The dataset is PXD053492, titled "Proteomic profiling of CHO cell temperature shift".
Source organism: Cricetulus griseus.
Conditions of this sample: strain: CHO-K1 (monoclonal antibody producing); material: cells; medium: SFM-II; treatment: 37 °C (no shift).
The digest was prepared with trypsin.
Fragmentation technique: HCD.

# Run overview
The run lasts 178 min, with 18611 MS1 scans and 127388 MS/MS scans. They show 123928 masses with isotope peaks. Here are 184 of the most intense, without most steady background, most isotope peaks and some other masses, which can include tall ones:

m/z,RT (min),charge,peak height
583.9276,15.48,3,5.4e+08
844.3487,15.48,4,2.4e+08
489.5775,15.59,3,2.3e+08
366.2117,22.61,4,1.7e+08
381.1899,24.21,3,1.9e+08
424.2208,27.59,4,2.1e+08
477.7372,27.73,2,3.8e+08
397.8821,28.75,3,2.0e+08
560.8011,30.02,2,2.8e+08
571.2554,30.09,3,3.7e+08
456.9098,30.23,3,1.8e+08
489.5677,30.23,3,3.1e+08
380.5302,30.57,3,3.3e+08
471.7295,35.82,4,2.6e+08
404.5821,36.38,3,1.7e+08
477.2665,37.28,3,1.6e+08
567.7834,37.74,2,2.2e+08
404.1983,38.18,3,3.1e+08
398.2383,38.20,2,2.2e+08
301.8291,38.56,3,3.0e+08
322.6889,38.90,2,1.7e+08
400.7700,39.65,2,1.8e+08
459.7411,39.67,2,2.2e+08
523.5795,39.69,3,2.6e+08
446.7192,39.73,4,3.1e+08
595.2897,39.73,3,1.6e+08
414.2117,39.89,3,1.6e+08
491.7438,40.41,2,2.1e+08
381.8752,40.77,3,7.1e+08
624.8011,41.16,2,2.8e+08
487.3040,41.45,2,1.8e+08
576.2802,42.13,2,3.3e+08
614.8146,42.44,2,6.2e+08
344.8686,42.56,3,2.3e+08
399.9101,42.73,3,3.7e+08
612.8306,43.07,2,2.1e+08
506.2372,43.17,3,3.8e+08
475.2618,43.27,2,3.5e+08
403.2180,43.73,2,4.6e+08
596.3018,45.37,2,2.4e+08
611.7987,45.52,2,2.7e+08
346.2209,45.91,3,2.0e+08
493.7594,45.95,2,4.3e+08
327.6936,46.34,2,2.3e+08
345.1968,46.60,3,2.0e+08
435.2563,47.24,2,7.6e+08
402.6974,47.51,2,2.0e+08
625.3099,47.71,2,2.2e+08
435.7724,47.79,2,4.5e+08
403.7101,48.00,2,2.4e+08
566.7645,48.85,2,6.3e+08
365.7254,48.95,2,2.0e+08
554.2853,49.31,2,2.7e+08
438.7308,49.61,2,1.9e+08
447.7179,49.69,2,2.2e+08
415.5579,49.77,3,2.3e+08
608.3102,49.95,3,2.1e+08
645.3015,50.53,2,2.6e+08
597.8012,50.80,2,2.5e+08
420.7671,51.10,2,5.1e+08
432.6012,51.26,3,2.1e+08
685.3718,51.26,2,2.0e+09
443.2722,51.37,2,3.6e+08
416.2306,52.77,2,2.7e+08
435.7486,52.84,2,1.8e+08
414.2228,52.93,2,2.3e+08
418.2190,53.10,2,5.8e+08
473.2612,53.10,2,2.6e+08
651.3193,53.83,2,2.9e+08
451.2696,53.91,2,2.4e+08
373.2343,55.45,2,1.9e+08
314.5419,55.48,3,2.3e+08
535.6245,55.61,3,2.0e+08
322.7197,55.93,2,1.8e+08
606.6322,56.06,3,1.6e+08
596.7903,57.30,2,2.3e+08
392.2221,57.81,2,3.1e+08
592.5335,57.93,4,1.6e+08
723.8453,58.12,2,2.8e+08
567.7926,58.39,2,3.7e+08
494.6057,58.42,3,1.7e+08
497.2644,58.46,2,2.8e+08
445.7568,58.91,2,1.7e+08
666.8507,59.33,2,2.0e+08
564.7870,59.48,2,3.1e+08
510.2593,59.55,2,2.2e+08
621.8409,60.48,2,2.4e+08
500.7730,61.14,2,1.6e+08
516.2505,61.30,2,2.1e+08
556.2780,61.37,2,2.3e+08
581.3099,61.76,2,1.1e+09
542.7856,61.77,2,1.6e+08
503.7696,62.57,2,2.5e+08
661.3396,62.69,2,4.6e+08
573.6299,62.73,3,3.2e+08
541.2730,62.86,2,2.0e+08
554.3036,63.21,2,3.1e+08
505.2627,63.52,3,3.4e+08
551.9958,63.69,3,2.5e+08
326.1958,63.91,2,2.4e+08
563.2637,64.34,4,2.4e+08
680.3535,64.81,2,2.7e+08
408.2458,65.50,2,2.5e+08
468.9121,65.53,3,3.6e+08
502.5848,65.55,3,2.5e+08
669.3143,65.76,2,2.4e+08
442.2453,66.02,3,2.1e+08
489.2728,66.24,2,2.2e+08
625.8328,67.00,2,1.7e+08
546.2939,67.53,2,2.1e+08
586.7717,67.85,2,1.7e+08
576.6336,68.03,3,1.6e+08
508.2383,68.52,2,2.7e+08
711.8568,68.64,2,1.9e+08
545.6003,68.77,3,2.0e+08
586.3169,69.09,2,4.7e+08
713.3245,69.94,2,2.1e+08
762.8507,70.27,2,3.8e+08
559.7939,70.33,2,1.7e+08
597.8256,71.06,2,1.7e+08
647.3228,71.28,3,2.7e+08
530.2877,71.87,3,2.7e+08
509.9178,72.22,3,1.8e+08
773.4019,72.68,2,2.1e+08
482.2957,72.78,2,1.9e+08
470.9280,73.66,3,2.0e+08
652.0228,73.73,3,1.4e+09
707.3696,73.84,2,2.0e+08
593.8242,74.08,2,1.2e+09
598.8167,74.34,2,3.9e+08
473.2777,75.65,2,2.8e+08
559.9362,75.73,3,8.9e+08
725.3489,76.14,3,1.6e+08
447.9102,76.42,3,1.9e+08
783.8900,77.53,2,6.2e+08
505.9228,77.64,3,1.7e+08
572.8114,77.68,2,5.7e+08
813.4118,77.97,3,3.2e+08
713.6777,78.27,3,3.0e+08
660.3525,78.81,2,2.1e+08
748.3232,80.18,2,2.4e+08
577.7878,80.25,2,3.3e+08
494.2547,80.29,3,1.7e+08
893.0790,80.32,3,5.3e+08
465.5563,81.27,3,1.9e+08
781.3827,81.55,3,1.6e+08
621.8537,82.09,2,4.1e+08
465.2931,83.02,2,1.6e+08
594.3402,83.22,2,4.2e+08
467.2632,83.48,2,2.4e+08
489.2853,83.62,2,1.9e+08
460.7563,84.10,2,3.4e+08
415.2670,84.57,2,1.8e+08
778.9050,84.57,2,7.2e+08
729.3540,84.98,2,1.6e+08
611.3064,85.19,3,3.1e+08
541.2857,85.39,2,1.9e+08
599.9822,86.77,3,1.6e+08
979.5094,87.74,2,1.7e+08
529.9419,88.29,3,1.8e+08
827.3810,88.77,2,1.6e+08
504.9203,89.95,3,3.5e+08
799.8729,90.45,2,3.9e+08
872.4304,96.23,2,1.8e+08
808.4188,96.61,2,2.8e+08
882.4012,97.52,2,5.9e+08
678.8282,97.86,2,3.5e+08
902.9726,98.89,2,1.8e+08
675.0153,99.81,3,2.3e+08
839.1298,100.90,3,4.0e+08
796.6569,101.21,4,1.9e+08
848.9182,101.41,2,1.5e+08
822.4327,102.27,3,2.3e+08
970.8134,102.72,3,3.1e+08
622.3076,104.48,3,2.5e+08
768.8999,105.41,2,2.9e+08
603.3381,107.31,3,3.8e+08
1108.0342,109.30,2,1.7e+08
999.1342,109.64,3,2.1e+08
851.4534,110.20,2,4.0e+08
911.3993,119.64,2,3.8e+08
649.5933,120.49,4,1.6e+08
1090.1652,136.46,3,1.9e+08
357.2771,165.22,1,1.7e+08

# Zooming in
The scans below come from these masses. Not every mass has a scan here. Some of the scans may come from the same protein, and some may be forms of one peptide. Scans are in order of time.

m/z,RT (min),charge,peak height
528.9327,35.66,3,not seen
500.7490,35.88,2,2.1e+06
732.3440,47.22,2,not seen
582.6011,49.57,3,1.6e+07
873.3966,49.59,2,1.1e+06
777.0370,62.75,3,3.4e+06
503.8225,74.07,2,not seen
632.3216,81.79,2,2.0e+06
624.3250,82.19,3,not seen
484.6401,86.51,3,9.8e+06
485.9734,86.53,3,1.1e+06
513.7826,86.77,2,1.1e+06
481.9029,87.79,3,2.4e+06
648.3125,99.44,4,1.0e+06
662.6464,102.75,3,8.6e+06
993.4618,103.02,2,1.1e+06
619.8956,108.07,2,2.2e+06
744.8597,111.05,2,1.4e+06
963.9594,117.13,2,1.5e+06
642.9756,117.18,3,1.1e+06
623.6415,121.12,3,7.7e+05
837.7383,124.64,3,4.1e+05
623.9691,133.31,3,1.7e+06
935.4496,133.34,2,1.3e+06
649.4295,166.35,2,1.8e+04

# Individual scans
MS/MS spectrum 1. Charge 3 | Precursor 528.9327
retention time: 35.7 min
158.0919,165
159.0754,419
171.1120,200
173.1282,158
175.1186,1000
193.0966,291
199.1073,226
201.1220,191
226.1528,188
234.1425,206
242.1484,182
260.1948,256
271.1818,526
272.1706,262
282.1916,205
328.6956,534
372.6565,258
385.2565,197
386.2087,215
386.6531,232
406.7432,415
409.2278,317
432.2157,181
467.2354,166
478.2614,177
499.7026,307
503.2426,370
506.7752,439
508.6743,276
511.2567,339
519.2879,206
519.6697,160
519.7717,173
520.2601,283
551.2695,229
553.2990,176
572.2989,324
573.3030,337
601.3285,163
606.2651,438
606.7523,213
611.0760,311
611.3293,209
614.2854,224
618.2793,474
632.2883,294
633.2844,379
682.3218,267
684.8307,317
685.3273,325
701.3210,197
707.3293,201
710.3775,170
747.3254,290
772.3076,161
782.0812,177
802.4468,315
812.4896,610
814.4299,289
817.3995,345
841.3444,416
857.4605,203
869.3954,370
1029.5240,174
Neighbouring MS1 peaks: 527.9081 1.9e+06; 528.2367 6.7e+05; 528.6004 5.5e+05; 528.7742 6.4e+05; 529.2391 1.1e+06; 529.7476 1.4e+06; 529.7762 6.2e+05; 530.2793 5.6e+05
Proposed sequence: SKDSHGC[Carbamidomethyl]PEVNIIK selected as M+1
Certainty: possible
Fragment matches:
  199.1073 b2-NH3
  260.1948 y2
  386.6531 b7(2+)
  406.7432 y7(2+)
  499.7026 b9(2+)
  606.2651 b11(2+)
  684.8307 y12(2+)
  685.3273 y12(2+)+i
  772.3076 b7
  812.4896 y7
  1029.5240 y9

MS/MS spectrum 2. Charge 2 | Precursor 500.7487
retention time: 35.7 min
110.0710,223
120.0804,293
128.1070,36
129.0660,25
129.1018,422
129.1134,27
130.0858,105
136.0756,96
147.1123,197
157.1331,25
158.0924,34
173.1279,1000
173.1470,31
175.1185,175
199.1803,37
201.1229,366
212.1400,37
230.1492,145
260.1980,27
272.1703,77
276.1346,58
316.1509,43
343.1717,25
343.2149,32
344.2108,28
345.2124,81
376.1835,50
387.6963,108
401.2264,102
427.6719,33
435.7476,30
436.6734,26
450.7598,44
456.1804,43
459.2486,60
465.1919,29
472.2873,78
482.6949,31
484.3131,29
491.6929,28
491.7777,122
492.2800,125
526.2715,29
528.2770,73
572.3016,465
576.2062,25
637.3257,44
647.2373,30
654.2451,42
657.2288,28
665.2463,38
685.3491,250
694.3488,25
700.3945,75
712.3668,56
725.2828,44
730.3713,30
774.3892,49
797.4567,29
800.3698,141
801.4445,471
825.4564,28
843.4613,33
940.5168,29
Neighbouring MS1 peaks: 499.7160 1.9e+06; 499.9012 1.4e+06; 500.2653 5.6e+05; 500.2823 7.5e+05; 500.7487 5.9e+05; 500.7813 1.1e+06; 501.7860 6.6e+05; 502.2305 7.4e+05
Proposed sequence: SLDPC[Carbamidomethyl]RPR
Certainty: likely
Fragment matches:
  129.1134 imm. R
  158.0924 y1-NH3
  173.1279 a2
  175.1185 y1
  201.1229 b2
  272.1703 y2
  316.1509 b3
  685.3491 y5
  800.3698 y6

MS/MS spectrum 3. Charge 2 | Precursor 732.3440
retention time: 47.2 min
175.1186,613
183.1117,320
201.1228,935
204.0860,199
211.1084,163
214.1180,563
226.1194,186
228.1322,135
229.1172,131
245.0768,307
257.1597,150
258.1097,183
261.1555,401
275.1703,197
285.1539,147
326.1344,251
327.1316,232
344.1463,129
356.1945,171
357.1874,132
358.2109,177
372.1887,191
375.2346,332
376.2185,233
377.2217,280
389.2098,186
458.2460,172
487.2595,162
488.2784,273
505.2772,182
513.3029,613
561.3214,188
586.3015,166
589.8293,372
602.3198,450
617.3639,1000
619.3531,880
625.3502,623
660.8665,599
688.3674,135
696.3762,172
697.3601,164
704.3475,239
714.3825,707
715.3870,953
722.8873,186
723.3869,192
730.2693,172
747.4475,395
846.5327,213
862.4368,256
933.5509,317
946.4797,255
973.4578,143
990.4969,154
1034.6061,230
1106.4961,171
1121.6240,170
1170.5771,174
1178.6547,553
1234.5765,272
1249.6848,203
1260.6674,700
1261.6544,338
Proposed sequence: none found

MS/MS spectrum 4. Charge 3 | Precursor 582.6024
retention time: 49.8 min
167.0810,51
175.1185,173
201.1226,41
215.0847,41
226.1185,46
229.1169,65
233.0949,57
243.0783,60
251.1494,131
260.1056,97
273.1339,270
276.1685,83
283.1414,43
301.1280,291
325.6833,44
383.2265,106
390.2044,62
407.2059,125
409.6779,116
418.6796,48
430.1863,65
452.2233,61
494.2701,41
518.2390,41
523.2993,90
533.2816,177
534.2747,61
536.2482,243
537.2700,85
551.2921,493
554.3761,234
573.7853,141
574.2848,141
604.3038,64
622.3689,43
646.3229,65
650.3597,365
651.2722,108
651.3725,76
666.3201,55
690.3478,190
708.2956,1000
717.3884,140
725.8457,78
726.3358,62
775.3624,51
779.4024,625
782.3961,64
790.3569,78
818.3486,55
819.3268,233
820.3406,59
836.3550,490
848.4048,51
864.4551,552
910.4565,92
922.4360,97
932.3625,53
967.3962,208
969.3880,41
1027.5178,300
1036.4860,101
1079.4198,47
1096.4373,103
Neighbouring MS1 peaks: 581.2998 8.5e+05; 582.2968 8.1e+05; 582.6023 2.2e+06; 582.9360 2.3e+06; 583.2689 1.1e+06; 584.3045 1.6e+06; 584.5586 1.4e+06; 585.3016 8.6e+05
Proposed sequence: IHGGSVVEMQGDEMTR
Certainty: confident
Fragment matches:
  175.1185 y1
  201.1226 internal-VE-CO
  215.0847 internal-MT-H2O
  229.1169 internal-VE
  233.0949 internal-MT
  251.1494 b2
  260.1056 internal-MQ
  276.1685 y2
  325.6833 b7(2+)
  390.2044 b8(2+)
  407.2059 y3
  409.6779 y7-H2O(2+)
  418.6796 y7(2+)
  452.2233 b5
  518.2390 y4-H2O
  523.2993 a6
  533.2816 b6-H2O
  536.2482 y4
  551.2921 b6
  622.3689 a7
  650.3597 b7
  651.2722 y5
  708.2956 y6
  779.4024 b8
  818.3486 y7-H2O
  819.3268 y7-NH3
  836.3550 y7
  967.3962 y8
  1079.4198 y9-NH3
  1096.4373 y9

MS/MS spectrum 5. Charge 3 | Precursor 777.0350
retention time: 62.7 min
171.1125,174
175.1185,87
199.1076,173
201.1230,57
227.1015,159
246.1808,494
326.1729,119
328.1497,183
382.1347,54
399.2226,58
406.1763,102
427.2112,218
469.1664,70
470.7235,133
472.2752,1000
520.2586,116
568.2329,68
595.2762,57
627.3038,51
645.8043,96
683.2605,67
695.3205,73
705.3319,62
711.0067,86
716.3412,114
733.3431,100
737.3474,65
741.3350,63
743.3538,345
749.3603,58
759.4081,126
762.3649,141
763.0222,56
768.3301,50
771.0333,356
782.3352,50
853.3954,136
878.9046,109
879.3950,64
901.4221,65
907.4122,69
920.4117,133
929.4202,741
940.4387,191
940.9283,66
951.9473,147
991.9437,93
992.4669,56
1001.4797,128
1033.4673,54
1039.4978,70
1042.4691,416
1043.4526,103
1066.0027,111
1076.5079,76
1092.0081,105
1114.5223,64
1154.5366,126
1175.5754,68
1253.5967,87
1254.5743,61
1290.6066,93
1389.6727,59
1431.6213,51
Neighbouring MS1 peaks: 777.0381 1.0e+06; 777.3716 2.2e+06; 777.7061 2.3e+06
Proposed sequence: LSLSGGGPEFQRC[Carbamidomethyl]SHFFQM[Oxidation]K
Certainty: probable
Fragment matches:
  201.1230 b2
  427.2112 y6(2+)
  470.7235 y7(2+)
  695.3205 b13(2+)
  716.3412 y5
  771.0333 prec-H2O(3+)
  853.3954 y6
  879.3950 y13(2+)
  940.4387 y7
  1092.0081 b19(2+)
  1389.6727 b13

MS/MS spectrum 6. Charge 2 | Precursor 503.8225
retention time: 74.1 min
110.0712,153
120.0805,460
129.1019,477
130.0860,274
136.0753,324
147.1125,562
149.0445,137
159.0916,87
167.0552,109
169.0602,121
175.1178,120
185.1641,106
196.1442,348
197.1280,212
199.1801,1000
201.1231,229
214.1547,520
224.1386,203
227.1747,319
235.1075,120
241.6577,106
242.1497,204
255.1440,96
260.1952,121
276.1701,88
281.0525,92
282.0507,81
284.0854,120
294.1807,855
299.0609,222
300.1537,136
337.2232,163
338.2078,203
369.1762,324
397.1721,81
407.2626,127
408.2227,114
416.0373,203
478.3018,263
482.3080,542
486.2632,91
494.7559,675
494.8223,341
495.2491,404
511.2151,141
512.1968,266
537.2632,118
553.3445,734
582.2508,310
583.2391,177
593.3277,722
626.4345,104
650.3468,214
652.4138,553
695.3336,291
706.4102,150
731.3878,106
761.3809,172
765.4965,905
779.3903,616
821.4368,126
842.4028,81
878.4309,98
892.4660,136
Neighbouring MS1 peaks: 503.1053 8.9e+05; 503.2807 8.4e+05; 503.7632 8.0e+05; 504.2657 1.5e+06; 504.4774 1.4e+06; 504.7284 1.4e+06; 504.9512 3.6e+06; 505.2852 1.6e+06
Proposed sequence: QILVAPLPR
Certainty: confident
Fragment matches:
  175.1178 y1
  214.1547 a2
  224.1386 b2-H2O
  241.6577 y4(2+)
  242.1497 b2
  255.1440 y2-NH3
  337.2232 b3-H2O
  338.2078 b3-NH3
  482.3080 y4
  494.8223 prec-H2O(2+)
  553.3445 y5
  652.4138 y6
  765.4965 y7
Likely co-fragmented peptide: LIEIENFK [z=2] - y1 147.1125, b2 227.1747, y2 294.1807, y3 408.2227, y4 537.2632, y5 650.3468, y6 779.3903

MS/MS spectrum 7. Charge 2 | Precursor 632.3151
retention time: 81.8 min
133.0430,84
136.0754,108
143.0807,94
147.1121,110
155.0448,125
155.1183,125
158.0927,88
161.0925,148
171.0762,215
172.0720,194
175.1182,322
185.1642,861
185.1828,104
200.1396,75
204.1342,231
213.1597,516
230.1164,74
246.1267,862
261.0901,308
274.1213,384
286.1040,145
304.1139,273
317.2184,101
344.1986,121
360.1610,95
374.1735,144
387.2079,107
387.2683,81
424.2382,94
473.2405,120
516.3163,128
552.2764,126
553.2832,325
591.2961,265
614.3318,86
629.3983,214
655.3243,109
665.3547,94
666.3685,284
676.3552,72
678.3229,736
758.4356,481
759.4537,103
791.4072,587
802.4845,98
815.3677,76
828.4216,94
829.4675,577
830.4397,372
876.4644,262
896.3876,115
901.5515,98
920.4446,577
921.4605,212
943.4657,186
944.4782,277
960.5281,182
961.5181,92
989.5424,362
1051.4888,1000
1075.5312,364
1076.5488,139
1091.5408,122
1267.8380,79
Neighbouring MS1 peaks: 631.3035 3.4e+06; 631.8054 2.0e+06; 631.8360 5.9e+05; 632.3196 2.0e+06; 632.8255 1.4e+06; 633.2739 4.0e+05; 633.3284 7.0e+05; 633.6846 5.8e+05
Proposed sequence: STDMAELEVLR
Certainty: confident
Fragment matches:
  158.0927 y1-NH3
  161.0925 a2
  171.0762 b2-H2O
  175.1182 y1
  286.1040 b3-H2O
  304.1139 b3
  387.2683 y3
  516.3163 y4
  629.3983 y5
  758.4356 y6
  829.4675 y7
  960.5281 y8
  1075.5312 y9

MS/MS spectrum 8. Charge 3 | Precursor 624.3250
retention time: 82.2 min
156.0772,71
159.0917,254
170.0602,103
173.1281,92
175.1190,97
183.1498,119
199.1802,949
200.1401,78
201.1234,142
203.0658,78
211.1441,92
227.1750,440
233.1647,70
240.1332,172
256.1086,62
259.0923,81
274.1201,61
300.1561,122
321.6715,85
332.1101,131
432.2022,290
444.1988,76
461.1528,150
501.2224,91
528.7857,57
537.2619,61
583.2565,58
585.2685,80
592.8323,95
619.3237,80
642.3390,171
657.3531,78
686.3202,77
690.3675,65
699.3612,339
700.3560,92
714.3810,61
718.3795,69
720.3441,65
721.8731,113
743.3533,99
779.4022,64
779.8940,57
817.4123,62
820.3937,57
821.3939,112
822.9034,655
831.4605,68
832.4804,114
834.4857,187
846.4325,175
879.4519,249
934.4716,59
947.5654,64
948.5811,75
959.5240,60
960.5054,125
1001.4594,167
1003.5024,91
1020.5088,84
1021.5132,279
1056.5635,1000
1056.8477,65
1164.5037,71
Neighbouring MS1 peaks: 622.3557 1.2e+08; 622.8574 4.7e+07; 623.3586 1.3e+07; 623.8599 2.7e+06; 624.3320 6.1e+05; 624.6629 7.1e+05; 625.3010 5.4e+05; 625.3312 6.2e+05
Proposed sequence: ILSDEEKPLFGPLPC[Carbamidomethyl]R
Certainty: confident
Fragment matches:
  173.1281 internal-LS-CO
  175.1190 y1
  183.1498 internal-PL-CO
  199.1802 a2
  201.1234 internal-LS
  203.0658 internal-SD
  211.1441 internal-PL
  227.1750 b2
  259.0923 internal-EE
  321.6715 y5(2+)
  332.1101 internal-SDE
  432.2022 y3
  461.1528 internal-SDEE
  528.7857 y9(2+)
  592.8323 y10(2+)
  642.3390 y5
  657.3531 y11(2+)
  699.3612 y6
  721.8731 y12(2+)
  822.9034 y14(2+)
  846.4325 y7
  879.4519 y15(2+)
  959.5240 y8
  1056.5635 y9

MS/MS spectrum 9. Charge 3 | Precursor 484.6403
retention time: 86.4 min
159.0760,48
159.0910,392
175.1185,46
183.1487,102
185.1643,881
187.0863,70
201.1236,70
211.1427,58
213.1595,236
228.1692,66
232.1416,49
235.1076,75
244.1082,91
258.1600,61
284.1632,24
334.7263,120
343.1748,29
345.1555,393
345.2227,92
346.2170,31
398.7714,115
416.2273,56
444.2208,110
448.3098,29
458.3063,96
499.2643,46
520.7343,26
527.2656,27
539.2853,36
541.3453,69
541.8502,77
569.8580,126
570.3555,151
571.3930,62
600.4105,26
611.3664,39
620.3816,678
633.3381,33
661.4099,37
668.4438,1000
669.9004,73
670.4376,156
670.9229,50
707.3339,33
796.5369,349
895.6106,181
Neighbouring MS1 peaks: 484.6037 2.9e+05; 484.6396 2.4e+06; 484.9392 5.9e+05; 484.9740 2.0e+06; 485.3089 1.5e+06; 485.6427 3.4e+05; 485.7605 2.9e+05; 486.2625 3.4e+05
Proposed sequence: LVTGWVKPIIIGR
Certainty: confident
Fragment matches:
  159.0760 internal-TG
  159.0910 imm. W
  175.1185 y1
  183.1487 internal-PI-CO
  185.1643 a2
  201.1236 internal-VT
  211.1427 internal-PI
  213.1595 b2
  228.1692 internal-VK
  232.1416 y2
  244.1082 internal-GW
  334.7263 y6(2+)
  343.1748 internal-GWV
  345.1555 internal-TGW
  345.2227 y3
  398.7714 y7(2+)
  444.2208 internal-VTGW
  448.3098 y8(2+)
  458.3063 y4
  541.3453 y9(2+)
  541.8502 y9(2+)+i
  569.8580 y10(2+)
  570.3555 y10(2+)+i
  571.3930 y5
  611.3664 y11-H2O(2+)
  620.3816 y11(2+)
  661.4099 y12-NH3(2+)
  668.4438 y6
  796.5369 y7
  895.6106 y8

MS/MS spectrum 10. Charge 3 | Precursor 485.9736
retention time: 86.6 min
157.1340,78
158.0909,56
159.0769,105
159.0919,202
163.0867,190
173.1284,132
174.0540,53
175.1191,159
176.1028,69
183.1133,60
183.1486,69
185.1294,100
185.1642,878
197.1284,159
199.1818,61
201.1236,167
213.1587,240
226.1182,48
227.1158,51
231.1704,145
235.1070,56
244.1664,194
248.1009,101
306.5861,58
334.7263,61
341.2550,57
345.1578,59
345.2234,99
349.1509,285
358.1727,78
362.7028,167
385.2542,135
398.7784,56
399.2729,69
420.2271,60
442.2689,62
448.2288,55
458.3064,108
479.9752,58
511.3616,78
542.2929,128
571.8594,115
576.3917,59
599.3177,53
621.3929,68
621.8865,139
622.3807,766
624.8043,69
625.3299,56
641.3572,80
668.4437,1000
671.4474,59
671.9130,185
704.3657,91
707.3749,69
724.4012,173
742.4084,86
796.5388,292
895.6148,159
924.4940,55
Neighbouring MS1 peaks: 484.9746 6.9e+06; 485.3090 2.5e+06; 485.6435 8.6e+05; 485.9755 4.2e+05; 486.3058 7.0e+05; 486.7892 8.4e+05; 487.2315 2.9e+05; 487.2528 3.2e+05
Compared with scan 9, this peptide measures about 4.00 Da heavier. Recurring here: that scan's y1, y3, y4, y6, y6(2+), y7, y7(2+) and y8. Moved by the same mass, divided by the ion's charge: that scan's y10(2+) to 571.8594, y11(2+) to 622.3807.
Proposed sequence: LVTGW[Trp->Kynurenin]VKPIIIGR
Certainty: probable
Fragment matches:
  158.0909 y1-NH3
  159.0769 internal-TG
  159.0919 imm. W
  173.1284 internal-VT-CO
  175.1191 y1
  183.1133 internal-VT-H2O
  185.1642 a2
  201.1236 internal-VT
  213.1587 b2
  248.1009 internal-GW[Trp->Kynurenin]
  334.7263 y6(2+)
  345.2234 y3
  349.1509 internal-TGW[Trp->Kynurenin]
  398.7784 y7(2+)
  458.3064 y4
  479.9752 prec-H2O(3+)
  571.8594 y10(2+)
  622.3807 y11(2+)
  668.4437 y6
  671.9130 y12(2+)
  796.5388 y7
  895.6148 y8

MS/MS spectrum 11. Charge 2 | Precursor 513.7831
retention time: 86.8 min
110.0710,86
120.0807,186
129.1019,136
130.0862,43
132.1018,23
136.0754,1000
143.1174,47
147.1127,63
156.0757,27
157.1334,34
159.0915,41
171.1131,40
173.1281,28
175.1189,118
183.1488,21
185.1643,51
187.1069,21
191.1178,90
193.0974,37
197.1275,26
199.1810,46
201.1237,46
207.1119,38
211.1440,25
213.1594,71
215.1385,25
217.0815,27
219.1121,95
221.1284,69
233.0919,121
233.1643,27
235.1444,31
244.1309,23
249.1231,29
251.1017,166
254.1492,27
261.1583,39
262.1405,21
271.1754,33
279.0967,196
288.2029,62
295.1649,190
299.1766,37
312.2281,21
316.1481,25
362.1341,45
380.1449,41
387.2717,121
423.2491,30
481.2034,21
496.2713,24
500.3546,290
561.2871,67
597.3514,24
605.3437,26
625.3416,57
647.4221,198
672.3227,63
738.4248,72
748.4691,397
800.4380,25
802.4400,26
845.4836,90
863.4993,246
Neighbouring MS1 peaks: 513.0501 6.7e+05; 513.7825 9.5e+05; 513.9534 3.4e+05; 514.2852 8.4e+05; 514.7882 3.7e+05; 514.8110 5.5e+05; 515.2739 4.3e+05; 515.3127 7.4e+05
Proposed sequence: YDTFLVIR
Certainty: confident
Fragment matches:
  120.0807 imm. F
  136.0754 imm. Y
  175.1189 y1
  185.1643 internal-LV-CO
  213.1594 internal-LV
  217.0815 internal-DT
  221.1284 internal-TF-CO
  233.1643 internal-FL-CO
  249.1231 internal-TF
  251.1017 a2
  261.1583 internal-FL
  271.1754 y2-NH3
  279.0967 b2
  288.2029 y2
  362.1341 b3-H2O
  380.1449 b3
  387.2717 y3
  423.2491 y7-H2O(2+)
  500.3546 y4
  647.4221 y5
  748.4691 y6
  845.4836 y7-H2O
  863.4993 y7

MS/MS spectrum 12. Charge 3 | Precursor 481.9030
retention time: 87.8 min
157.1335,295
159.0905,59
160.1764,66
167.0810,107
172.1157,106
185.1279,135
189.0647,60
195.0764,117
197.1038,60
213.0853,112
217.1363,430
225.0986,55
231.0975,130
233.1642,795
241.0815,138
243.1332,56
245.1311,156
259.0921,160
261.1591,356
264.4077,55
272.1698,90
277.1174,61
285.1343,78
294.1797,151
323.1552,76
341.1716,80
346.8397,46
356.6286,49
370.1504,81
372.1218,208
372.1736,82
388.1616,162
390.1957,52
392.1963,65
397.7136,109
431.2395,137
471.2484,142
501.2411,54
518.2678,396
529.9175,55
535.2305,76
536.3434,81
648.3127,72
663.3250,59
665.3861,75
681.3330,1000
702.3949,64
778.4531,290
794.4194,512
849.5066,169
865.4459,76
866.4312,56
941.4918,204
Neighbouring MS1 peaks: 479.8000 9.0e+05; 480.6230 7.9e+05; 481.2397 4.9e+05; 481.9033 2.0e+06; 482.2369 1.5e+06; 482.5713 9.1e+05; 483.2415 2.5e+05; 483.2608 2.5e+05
Proposed sequence: EEMLFIYSHFK
Certainty: confident
Fragment matches:
  197.1038 internal-SH-CO
  217.1363 internal-ML-CO
  225.0986 internal-SH
  231.0975 a2
  233.1642 internal-LF-CO
  241.0815 b2-H2O
  245.1311 internal-ML
  259.0921 b2
  261.1591 internal-LF
  285.1343 internal-HF
  294.1797 y2
  341.1716 y5(2+)
  370.1504 internal-YSH-H2O
  372.1218 b3-H2O
  388.1616 internal-YSH
  397.7136 y6(2+)
  431.2395 y3
  471.2484 y7(2+)
  501.2411 y4-NH3
  518.2678 y4
  535.2305 internal-YSHF
  663.3250 y5-H2O
  681.3330 y5
  794.4194 y6
  941.4918 y7

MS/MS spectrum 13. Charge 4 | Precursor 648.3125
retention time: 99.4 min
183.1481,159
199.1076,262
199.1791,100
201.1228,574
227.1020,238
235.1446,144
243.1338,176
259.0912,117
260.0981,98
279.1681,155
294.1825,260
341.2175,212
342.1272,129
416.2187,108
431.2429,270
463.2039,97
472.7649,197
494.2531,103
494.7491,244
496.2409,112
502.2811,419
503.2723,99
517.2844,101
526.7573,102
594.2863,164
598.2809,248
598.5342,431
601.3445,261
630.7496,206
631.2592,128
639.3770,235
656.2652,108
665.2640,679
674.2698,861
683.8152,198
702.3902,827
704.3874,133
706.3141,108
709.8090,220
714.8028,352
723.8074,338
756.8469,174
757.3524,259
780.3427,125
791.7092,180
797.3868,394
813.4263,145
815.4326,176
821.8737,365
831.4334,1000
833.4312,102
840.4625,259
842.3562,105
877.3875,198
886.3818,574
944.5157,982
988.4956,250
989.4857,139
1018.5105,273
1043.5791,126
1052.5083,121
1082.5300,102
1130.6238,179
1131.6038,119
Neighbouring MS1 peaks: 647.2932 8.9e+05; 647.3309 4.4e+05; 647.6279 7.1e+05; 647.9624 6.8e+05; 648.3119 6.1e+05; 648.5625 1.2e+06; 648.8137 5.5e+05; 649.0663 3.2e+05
Proposed sequence: SLPEDENKETGMESVIETVAHFK
Certainty: confident
Fragment matches:
  201.1228 b2
  243.1338 y4-NH3(2+)
  294.1825 y2
  342.1272 internal-PED
  416.2187 y7(2+)
  431.2429 y3
  472.7649 y8(2+)
  502.2811 y4
  598.2809 y21(4+)
  598.5342 y21(4+)+i
  601.3445 y5
  702.3902 y6
  797.3868 y21(3+)
  813.4263 y7-H2O
  831.4334 y7
  944.5157 y8
  1043.5791 y9
  1082.5300 y19(2+)
  1130.6238 y10

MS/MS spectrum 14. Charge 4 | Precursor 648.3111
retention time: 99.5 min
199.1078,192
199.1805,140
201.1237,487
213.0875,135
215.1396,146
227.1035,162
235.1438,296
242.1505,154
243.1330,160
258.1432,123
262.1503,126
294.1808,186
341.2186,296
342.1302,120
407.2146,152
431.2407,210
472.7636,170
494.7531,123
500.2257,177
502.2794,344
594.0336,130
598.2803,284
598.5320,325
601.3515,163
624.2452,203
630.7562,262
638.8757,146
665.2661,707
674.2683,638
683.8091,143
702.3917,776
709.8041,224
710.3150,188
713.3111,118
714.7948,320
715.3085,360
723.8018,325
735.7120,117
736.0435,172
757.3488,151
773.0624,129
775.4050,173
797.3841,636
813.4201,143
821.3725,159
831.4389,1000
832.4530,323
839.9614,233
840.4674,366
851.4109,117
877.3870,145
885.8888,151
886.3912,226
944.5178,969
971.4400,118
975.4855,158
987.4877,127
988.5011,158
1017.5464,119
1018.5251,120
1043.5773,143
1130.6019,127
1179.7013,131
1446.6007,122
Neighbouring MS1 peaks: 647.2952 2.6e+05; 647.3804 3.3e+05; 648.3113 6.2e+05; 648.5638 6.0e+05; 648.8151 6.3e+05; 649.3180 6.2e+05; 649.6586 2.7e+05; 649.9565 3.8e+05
Same precursor as scan 13 and at about the same time. Shared peaks include that scan's y5, y6, y7, y8, y8(2+), y9, y10 and y21(3+).
Proposed sequence: SLPEDENKETGMESVIETVAHFK
Certainty: probable
Fragment matches:
  201.1237 b2
  243.1330 y4-NH3(2+)
  294.1808 y2
  342.1302 internal-PED
  407.2146 y7-H2O(2+)
  431.2407 y3
  472.7636 y8(2+)
  502.2794 y4
  601.3515 y5
  702.3917 y6
  713.3111 internal-PEDENK
  797.3841 y21(3+)
  813.4201 y7-H2O
  831.4389 y7
  944.5178 y8
  1043.5773 y9
  1130.6019 y10

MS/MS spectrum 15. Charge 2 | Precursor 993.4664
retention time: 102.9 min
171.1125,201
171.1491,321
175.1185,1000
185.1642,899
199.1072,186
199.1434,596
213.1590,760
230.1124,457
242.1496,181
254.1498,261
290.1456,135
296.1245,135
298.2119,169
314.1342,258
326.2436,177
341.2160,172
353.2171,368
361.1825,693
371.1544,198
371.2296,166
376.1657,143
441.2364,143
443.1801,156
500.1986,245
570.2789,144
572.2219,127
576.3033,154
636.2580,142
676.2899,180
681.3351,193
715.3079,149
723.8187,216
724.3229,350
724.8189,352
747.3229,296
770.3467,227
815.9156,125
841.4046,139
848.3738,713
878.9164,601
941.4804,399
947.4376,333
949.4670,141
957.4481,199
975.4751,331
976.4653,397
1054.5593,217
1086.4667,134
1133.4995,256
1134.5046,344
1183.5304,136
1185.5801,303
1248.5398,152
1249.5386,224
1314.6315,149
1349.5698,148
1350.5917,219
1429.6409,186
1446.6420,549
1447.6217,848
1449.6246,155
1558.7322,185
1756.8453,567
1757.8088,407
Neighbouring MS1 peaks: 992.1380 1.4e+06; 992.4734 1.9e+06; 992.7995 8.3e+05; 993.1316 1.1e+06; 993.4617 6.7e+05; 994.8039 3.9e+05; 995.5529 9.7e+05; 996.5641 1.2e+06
Proposed sequence: TQPTDEEMLFIYSHFK
Certainty: probable
Fragment matches:
  230.1124 b2
  681.3351 y5
  878.9164 y14(2+)
  941.4804 y7
  1054.5593 y8
  1314.6315 y10
  1558.7322 y12
  1756.8453 y14
Likely co-fragmented peptide: VVVPTIEEAEADEFPTDGEVTAQEEDR [z=3] - y1 175.1185, b2 199.1434, y2 290.1456, b3 298.2119, y5 676.2899, y6 747.3229, y7 848.3738, y8 947.4376, y10 1133.4995, y12 1349.5698

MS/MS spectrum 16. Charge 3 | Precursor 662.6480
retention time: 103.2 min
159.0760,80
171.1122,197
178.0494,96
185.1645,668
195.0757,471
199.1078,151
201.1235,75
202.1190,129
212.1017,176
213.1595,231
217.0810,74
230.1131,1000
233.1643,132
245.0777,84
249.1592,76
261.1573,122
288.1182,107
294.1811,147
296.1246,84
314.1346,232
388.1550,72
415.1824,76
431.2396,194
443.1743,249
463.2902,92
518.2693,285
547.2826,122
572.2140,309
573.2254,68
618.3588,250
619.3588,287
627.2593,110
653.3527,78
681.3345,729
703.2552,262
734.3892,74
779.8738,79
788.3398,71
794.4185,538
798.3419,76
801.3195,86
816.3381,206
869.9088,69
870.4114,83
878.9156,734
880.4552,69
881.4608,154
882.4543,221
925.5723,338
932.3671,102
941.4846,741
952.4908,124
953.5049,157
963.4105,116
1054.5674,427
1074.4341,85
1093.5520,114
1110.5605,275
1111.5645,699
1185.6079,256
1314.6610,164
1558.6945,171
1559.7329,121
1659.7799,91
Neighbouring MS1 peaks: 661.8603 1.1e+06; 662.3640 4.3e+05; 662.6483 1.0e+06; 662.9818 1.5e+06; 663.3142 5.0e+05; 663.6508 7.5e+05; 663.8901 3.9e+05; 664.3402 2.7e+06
The same neutral mass as scan 15, in a different charge state and at about the same time. Shared peaks include scan 15's b2, y5, y7, y8 and y14(2+).
Proposed sequence: TQPTDEEMLFIYSHFK
Certainty: confident
Fragment matches:
  171.1122 internal-PT-CO
  199.1078 internal-PT
  202.1190 a2
  212.1017 b2-H2O
  217.0810 internal-TD
  230.1131 b2
  233.1643 internal-LF-CO
  245.0777 internal-DE
  261.1573 internal-LF
  294.1811 y2
  296.1246 internal-PTD-H2O
  314.1346 internal-PTD
  431.2396 y3
  443.1743 internal-PTDE
  518.2693 y4
  681.3345 y5
  703.2552 internal-PTDEEM
  779.8738 y12(2+)
  794.4185 y6
  801.3195 b7
  869.9088 y14-H2O(2+)
  870.4114 y14-NH3(2+)
  878.9156 y14(2+)
  932.3671 b8
  941.4846 y7
  1054.5674 y8
  1185.6079 y9
  1314.6610 y10
  1659.7799 y13

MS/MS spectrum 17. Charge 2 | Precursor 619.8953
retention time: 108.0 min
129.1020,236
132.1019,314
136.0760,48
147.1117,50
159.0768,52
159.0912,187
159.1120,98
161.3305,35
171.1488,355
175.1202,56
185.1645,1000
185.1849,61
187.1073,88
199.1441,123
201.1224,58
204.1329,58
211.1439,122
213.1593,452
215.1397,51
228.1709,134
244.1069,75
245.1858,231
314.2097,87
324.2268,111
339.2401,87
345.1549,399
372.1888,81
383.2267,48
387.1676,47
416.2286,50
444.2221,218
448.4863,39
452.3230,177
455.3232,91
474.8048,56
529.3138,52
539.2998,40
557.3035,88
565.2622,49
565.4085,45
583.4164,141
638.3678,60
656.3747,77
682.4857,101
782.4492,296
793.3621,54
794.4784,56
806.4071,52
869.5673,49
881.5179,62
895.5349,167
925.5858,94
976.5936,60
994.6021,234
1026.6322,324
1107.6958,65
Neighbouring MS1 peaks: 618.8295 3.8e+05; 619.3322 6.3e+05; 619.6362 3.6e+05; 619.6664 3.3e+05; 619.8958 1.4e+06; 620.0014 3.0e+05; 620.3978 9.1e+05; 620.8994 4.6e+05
Against scan 9, this peptide measures about 213.12 Da lighter. Recurring here: scan 9's b2. Shifted by that mass: scan 9's y3 to 132.1019 (y1 here), y4 to 245.1858 (y2 here), y6 to 455.3232 (y4 here), y7 to 583.4164 (y5 here), y8 to 682.4857 (y6 here).
Proposed sequence: LVTGWVKPIII
Certainty: confident
Fragment matches:
  132.1019 y1
  159.0768 internal-TG
  159.0912 imm. W
  185.1645 a2
  201.1224 internal-VT
  211.1439 internal-PI
  213.1593 b2
  228.1709 internal-VK
  244.1069 internal-GW
  245.1858 y2
  314.2097 b3
  324.2268 internal-PII
  339.2401 internal-KPI
  345.1549 internal-TGW
  444.2221 internal-VTGW
  452.3230 internal-KPII
  455.3232 y4
  529.3138 a5
  539.2998 b5-H2O
  557.3035 b5
  583.4164 y5
  638.3678 b6-H2O
  656.3747 b6
  682.4857 y6
  881.5179 b8
  925.5858 y8
  976.5936 b9-H2O
  994.6021 b9
  1026.6322 y9
  1107.6958 b10

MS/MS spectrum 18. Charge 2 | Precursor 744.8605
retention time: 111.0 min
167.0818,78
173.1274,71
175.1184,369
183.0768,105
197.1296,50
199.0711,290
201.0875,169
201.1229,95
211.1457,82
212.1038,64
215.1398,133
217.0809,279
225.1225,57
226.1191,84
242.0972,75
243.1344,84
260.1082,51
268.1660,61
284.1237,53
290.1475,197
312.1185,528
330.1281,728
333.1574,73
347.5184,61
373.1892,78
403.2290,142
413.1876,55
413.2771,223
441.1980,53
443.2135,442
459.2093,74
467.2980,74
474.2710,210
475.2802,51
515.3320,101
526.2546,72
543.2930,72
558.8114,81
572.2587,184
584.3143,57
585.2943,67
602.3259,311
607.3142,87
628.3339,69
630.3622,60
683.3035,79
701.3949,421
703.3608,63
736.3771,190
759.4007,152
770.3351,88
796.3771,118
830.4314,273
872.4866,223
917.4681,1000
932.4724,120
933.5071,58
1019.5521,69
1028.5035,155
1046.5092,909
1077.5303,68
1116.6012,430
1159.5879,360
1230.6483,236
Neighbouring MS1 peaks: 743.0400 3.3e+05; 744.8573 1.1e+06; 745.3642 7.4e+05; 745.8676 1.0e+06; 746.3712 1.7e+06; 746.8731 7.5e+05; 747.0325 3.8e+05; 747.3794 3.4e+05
Proposed sequence: [Acetyl]-ASELESEVQAIDR
Certainty: confident
Fragment matches:
  175.1184 y1
  183.0768 b2-H2O
  199.0711 internal-SE-H2O
  201.0875 b2
  215.1398 internal-EL-CO
  217.0809 internal-SE
  225.1225 internal-EL-H2O
  243.1344 internal-EL
  290.1475 y2
  312.1185 b3-H2O
  330.1281 b3
  403.2290 y3
  443.2135 b4
  459.2093 internal-SELE
  474.2710 y4
  572.2587 b5
  584.3143 y5-H2O
  585.2943 y5-NH3
  602.3259 y5
  701.3949 y6
  830.4314 y7
  917.4681 y8
  1028.5035 y9-H2O
  1046.5092 y9
  1159.5879 y10

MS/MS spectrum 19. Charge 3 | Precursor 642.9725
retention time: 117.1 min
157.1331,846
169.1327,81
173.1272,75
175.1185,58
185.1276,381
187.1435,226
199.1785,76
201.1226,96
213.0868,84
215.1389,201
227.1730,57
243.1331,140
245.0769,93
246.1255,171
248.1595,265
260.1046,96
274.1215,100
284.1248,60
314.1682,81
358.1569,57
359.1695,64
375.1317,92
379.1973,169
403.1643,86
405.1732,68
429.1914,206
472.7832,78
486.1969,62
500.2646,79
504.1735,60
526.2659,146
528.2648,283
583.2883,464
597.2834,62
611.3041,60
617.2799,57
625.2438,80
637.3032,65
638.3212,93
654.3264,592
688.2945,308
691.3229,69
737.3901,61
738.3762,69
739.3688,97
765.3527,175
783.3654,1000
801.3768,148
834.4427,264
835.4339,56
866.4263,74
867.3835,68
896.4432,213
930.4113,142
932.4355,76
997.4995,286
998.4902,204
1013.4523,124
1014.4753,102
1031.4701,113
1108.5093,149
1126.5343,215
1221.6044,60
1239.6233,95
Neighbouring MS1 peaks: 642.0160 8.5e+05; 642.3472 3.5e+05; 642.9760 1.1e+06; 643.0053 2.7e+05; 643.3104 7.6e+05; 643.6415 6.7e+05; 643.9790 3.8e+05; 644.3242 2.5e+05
Proposed sequence: ALEDVC[Carbamidomethyl]IETIEAGFMTK
Certainty: confident
Fragment matches:
  157.1331 a2
  185.1276 b2
  187.1435 internal-TI-CO
  215.1389 internal-TI
  243.1331 internal-LE
  245.0769 internal-ED
  246.1255 internal-C[Carbamidomethyl]I-CO
  248.1595 y2
  260.1046 internal-VC[Carbamidomethyl]
  274.1215 internal-C[Carbamidomethyl]I
  314.1682 b3
  358.1569 internal-LED
  375.1317 internal-DVC[Carbamidomethyl]
  379.1973 y3
  403.1643 internal-C[Carbamidomethyl]IE
  405.1732 internal-EAGF
  429.1914 b4
  504.1735 internal-EDVC[Carbamidomethyl]
  526.2659 y4
  528.2648 b5
  583.2883 y5
  611.3041 y11-H2O(2+)
  637.3032 prec-NH3(3+)
  654.3264 y6
  688.2945 b6
  691.3229 y12-H2O(2+)
  765.3527 y7-H2O
  783.3654 y7
  801.3768 b7
  896.4432 y8
  930.4113 b8
  997.4995 y9
  1013.4523 b9-H2O
  1031.4701 b9
  1126.5343 y10
  1221.6044 y11-H2O
  1239.6233 y11

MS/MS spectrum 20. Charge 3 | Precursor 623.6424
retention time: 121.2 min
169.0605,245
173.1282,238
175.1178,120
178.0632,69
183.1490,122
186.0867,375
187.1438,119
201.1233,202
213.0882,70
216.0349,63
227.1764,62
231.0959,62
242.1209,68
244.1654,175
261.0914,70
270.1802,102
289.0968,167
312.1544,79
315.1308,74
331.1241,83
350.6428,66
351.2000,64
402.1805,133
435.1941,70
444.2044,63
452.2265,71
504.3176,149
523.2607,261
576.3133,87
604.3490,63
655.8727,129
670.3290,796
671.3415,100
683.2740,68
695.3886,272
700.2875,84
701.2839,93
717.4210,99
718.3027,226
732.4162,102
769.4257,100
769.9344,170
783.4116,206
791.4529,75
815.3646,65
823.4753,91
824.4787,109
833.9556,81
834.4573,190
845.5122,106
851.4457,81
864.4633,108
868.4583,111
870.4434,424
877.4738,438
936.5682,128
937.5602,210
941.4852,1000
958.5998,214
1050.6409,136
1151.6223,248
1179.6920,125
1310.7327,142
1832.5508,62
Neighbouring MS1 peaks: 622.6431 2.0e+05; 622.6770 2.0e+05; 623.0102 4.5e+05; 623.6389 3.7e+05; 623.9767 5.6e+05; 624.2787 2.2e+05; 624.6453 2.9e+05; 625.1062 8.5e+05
Proposed sequence: GQETSTNPIASIFAW[Trp->Kynurenin]SR
Certainty: probable
Fragment matches:
  169.0605 b2-NH3
  173.1282 internal-SI-CO
  175.1178 y1
  186.0867 b2
  201.1233 internal-SI
  213.0882 internal-ET-H2O
  231.0959 internal-ET
  315.1308 b3
  435.1941 y3-NH3
  452.2265 y3
  523.2607 y4
  576.3133 y10(2+)
  670.3290 y5
  700.2875 b7-H2O
  701.2839 b7-NH3
  718.3027 b7
  783.4116 y6
  815.3646 b8
  870.4434 y7
  941.4852 y8
  1151.6223 y10

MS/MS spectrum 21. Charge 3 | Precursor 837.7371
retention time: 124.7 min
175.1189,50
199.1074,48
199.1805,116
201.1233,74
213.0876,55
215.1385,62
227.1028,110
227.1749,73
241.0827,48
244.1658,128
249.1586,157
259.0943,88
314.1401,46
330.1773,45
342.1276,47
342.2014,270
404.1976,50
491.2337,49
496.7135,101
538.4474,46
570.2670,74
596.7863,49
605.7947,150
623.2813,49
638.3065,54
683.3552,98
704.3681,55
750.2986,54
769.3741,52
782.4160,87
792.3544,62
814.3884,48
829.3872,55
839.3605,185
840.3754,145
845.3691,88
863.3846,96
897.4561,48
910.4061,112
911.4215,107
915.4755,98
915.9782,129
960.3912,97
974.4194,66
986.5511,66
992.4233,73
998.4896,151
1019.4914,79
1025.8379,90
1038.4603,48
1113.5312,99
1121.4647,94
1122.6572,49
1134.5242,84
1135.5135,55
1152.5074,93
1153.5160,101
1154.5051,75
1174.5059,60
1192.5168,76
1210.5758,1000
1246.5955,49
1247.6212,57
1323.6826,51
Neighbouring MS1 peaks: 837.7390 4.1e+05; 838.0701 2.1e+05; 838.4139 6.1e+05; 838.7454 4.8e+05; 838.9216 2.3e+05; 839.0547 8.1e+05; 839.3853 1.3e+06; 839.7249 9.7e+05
Proposed sequence: LIDLPEDYSSLINQASNFSC[Carbamidomethyl]PK
Certainty: confident
Fragment matches:
  199.1805 a2
  227.1749 b2
  244.1658 y2
  342.1276 internal-PED
  342.2014 b3
  404.1976 y3
  491.2337 y4
  638.3065 y5
  839.3605 y7
  910.4061 y8
  1038.4603 y9
  1134.5242 y20-NH3(2+)
  1152.5074 y10
  1153.5160 y10+i
  1246.5955 b11

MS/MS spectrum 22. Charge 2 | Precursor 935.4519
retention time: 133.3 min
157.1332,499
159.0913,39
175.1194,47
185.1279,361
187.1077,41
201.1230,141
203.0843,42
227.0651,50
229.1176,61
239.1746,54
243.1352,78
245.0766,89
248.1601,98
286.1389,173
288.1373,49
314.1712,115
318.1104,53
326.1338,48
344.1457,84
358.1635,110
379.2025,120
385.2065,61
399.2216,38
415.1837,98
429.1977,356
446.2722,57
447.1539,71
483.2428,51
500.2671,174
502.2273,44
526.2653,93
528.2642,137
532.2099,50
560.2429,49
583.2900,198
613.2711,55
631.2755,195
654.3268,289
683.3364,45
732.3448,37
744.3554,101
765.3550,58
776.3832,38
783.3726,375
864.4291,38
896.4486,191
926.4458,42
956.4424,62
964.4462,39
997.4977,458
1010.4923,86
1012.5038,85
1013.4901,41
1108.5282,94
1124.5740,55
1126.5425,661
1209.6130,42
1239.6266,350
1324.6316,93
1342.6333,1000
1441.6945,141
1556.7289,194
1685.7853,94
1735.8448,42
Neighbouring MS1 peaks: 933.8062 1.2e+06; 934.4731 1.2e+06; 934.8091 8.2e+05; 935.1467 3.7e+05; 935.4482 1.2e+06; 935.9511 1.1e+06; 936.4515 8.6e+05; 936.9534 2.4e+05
Compared with scan 19, this peptide measures about 57.01 Da lighter. The peaks in common include scan 19's y4, y5, y6, y7, y8, y9, y10 and y11. Shifted by that mass: scan 19's b6 to 631.2755, b7 to 744.3554.
Proposed sequence: ALEDVCIETIEAGFMTK
Certainty: confident
Fragment matches:
  157.1332 a2
  185.1279 b2
  203.0843 internal-VC
  227.0651 internal-ED-H2O
  243.1352 internal-LE
  245.0766 internal-ED
  248.1601 y2
  314.1712 b3
  318.1104 internal-DVC
  326.1338 internal-EDV-H2O
  344.1457 internal-EDV
  379.2025 y3
  429.1977 b4
  447.1539 internal-EDVC
  500.2671 a5
  526.2653 y4
  528.2642 b5
  583.2900 y5
  613.2711 b6-H2O
  631.2755 b6
  654.3268 y6
  744.3554 b7
  765.3550 y7-H2O
  783.3726 y7
  896.4486 y8
  926.4458 prec-H2O(2+)
  956.4424 b9-H2O
  997.4977 y9
  1108.5282 y10-H2O
  1126.5425 y10
  1239.6266 y11
  1324.6316 y12-H2O
  1342.6333 y12
  1441.6945 y13
  1556.7289 y14
  1685.7853 y15

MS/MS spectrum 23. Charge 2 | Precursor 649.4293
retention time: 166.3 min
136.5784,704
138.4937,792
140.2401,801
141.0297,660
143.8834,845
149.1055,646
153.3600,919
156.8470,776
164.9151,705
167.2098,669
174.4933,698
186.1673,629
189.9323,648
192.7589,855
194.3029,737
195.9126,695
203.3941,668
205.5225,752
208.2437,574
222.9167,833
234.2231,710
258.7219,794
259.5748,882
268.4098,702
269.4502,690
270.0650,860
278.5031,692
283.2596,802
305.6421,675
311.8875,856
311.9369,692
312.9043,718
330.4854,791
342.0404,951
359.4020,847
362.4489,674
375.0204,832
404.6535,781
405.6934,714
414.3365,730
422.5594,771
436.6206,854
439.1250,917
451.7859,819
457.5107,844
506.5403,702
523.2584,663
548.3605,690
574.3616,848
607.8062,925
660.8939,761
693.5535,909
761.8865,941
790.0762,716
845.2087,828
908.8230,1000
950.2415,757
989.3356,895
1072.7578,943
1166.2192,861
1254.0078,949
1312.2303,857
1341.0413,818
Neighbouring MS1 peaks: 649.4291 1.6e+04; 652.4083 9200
Proposed sequence: unidentified

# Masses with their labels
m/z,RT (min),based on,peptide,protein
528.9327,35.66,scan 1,SKDSHGC[Carbamidomethyl]PEVNIIK selected as M+1 (uncertain),"Zfand1, if the peptide is right"
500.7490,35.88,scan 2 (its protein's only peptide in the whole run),SLDPC[Carbamidomethyl]RPR (uncertain),"Uncharacterized protein (G3I240), if the peptide is right (rests on one peptide)"
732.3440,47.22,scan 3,unassigned,-
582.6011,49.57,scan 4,IHGGSVVEMQGDEMTR,Idh1
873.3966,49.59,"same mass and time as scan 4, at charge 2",IHGGSVVEMQGDEMTR,Idh1
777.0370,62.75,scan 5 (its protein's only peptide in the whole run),LSLSGGGPEFQRC[Carbamidomethyl]SHFFQM[Oxidation]K,C-jun-amino-terminal kinase-interacting protein 2 (G3IH83) (rests on one peptide)
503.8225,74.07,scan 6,QILVAPLPR,Protein timeless-like (G3HRN7)
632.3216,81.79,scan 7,STDMAELEVLR,Protein timeless-like (G3HRN7)
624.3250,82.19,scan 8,ILSDEEKPLFGPLPC[Carbamidomethyl]R,Ubr2
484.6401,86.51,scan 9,LVTGWVKPIIIGR,Idh1
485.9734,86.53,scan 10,LVTGW[Trp->Kynurenin]VKPIIIGR,Idh1
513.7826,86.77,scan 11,YDTFLVIR,Lman2l
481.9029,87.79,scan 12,EEMLFIYSHFK,Dbi
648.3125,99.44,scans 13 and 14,SLPEDENKETGMESVIETVAHFK,Ubr2
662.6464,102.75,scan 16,TQPTDEEMLFIYSHFK,Dbi
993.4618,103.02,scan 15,TQPTDEEMLFIYSHFK,Dbi
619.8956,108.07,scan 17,LVTGWVKPIII,Idh1
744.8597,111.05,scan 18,[Acetyl]-ASELESEVQAIDR,Ubr2
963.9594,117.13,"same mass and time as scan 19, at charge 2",ALEDVC[Carbamidomethyl]IETIEAGFMTK,Idh1
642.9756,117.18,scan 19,ALEDVC[Carbamidomethyl]IETIEAGFMTK,Idh1
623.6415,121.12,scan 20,GQETSTNPIASIFAW[Trp->Kynurenin]SR,Idh1
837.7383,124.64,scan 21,LIDLPEDYSSLINQASNFSC[Carbamidomethyl]PK,Ubr2
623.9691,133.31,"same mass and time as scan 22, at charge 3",ALEDVCIETIEAGFMTK,Idh1
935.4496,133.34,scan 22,ALEDVCIETIEAGFMTK,Idh1
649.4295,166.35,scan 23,unassigned,-

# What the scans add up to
- Scans 4, 9, 10, 17, 19, 20 and 22: 5 peptides of Isocitrate dehydrogenase [NADP] (Idh1, G3HU51). These scans cover residues 5-20, 120-132, 322-338 and 358-374 of its 414 residues.
- Scans 6 and 7: 2 peptides of Protein timeless-like (I79_013483, G3HRN7). These scans cover residues 242-252 and 643-651 of its 1200 residues.
- Scans 8, 13, 14, 18 and 21: 4 peptides of E3 ubiquitin-protein ligase (Ubr2, A0A9J7EYS2). These scans cover residues 2-14, 826-848, 1373-1388 and 1627-1648 of its 1782 residues.
- Scans 12, 15 and 16: 2 peptides of Acyl-CoA-binding protein (Dbi, A0A8C2MBS2). These scans cover residues 65-80 of its 134 residues.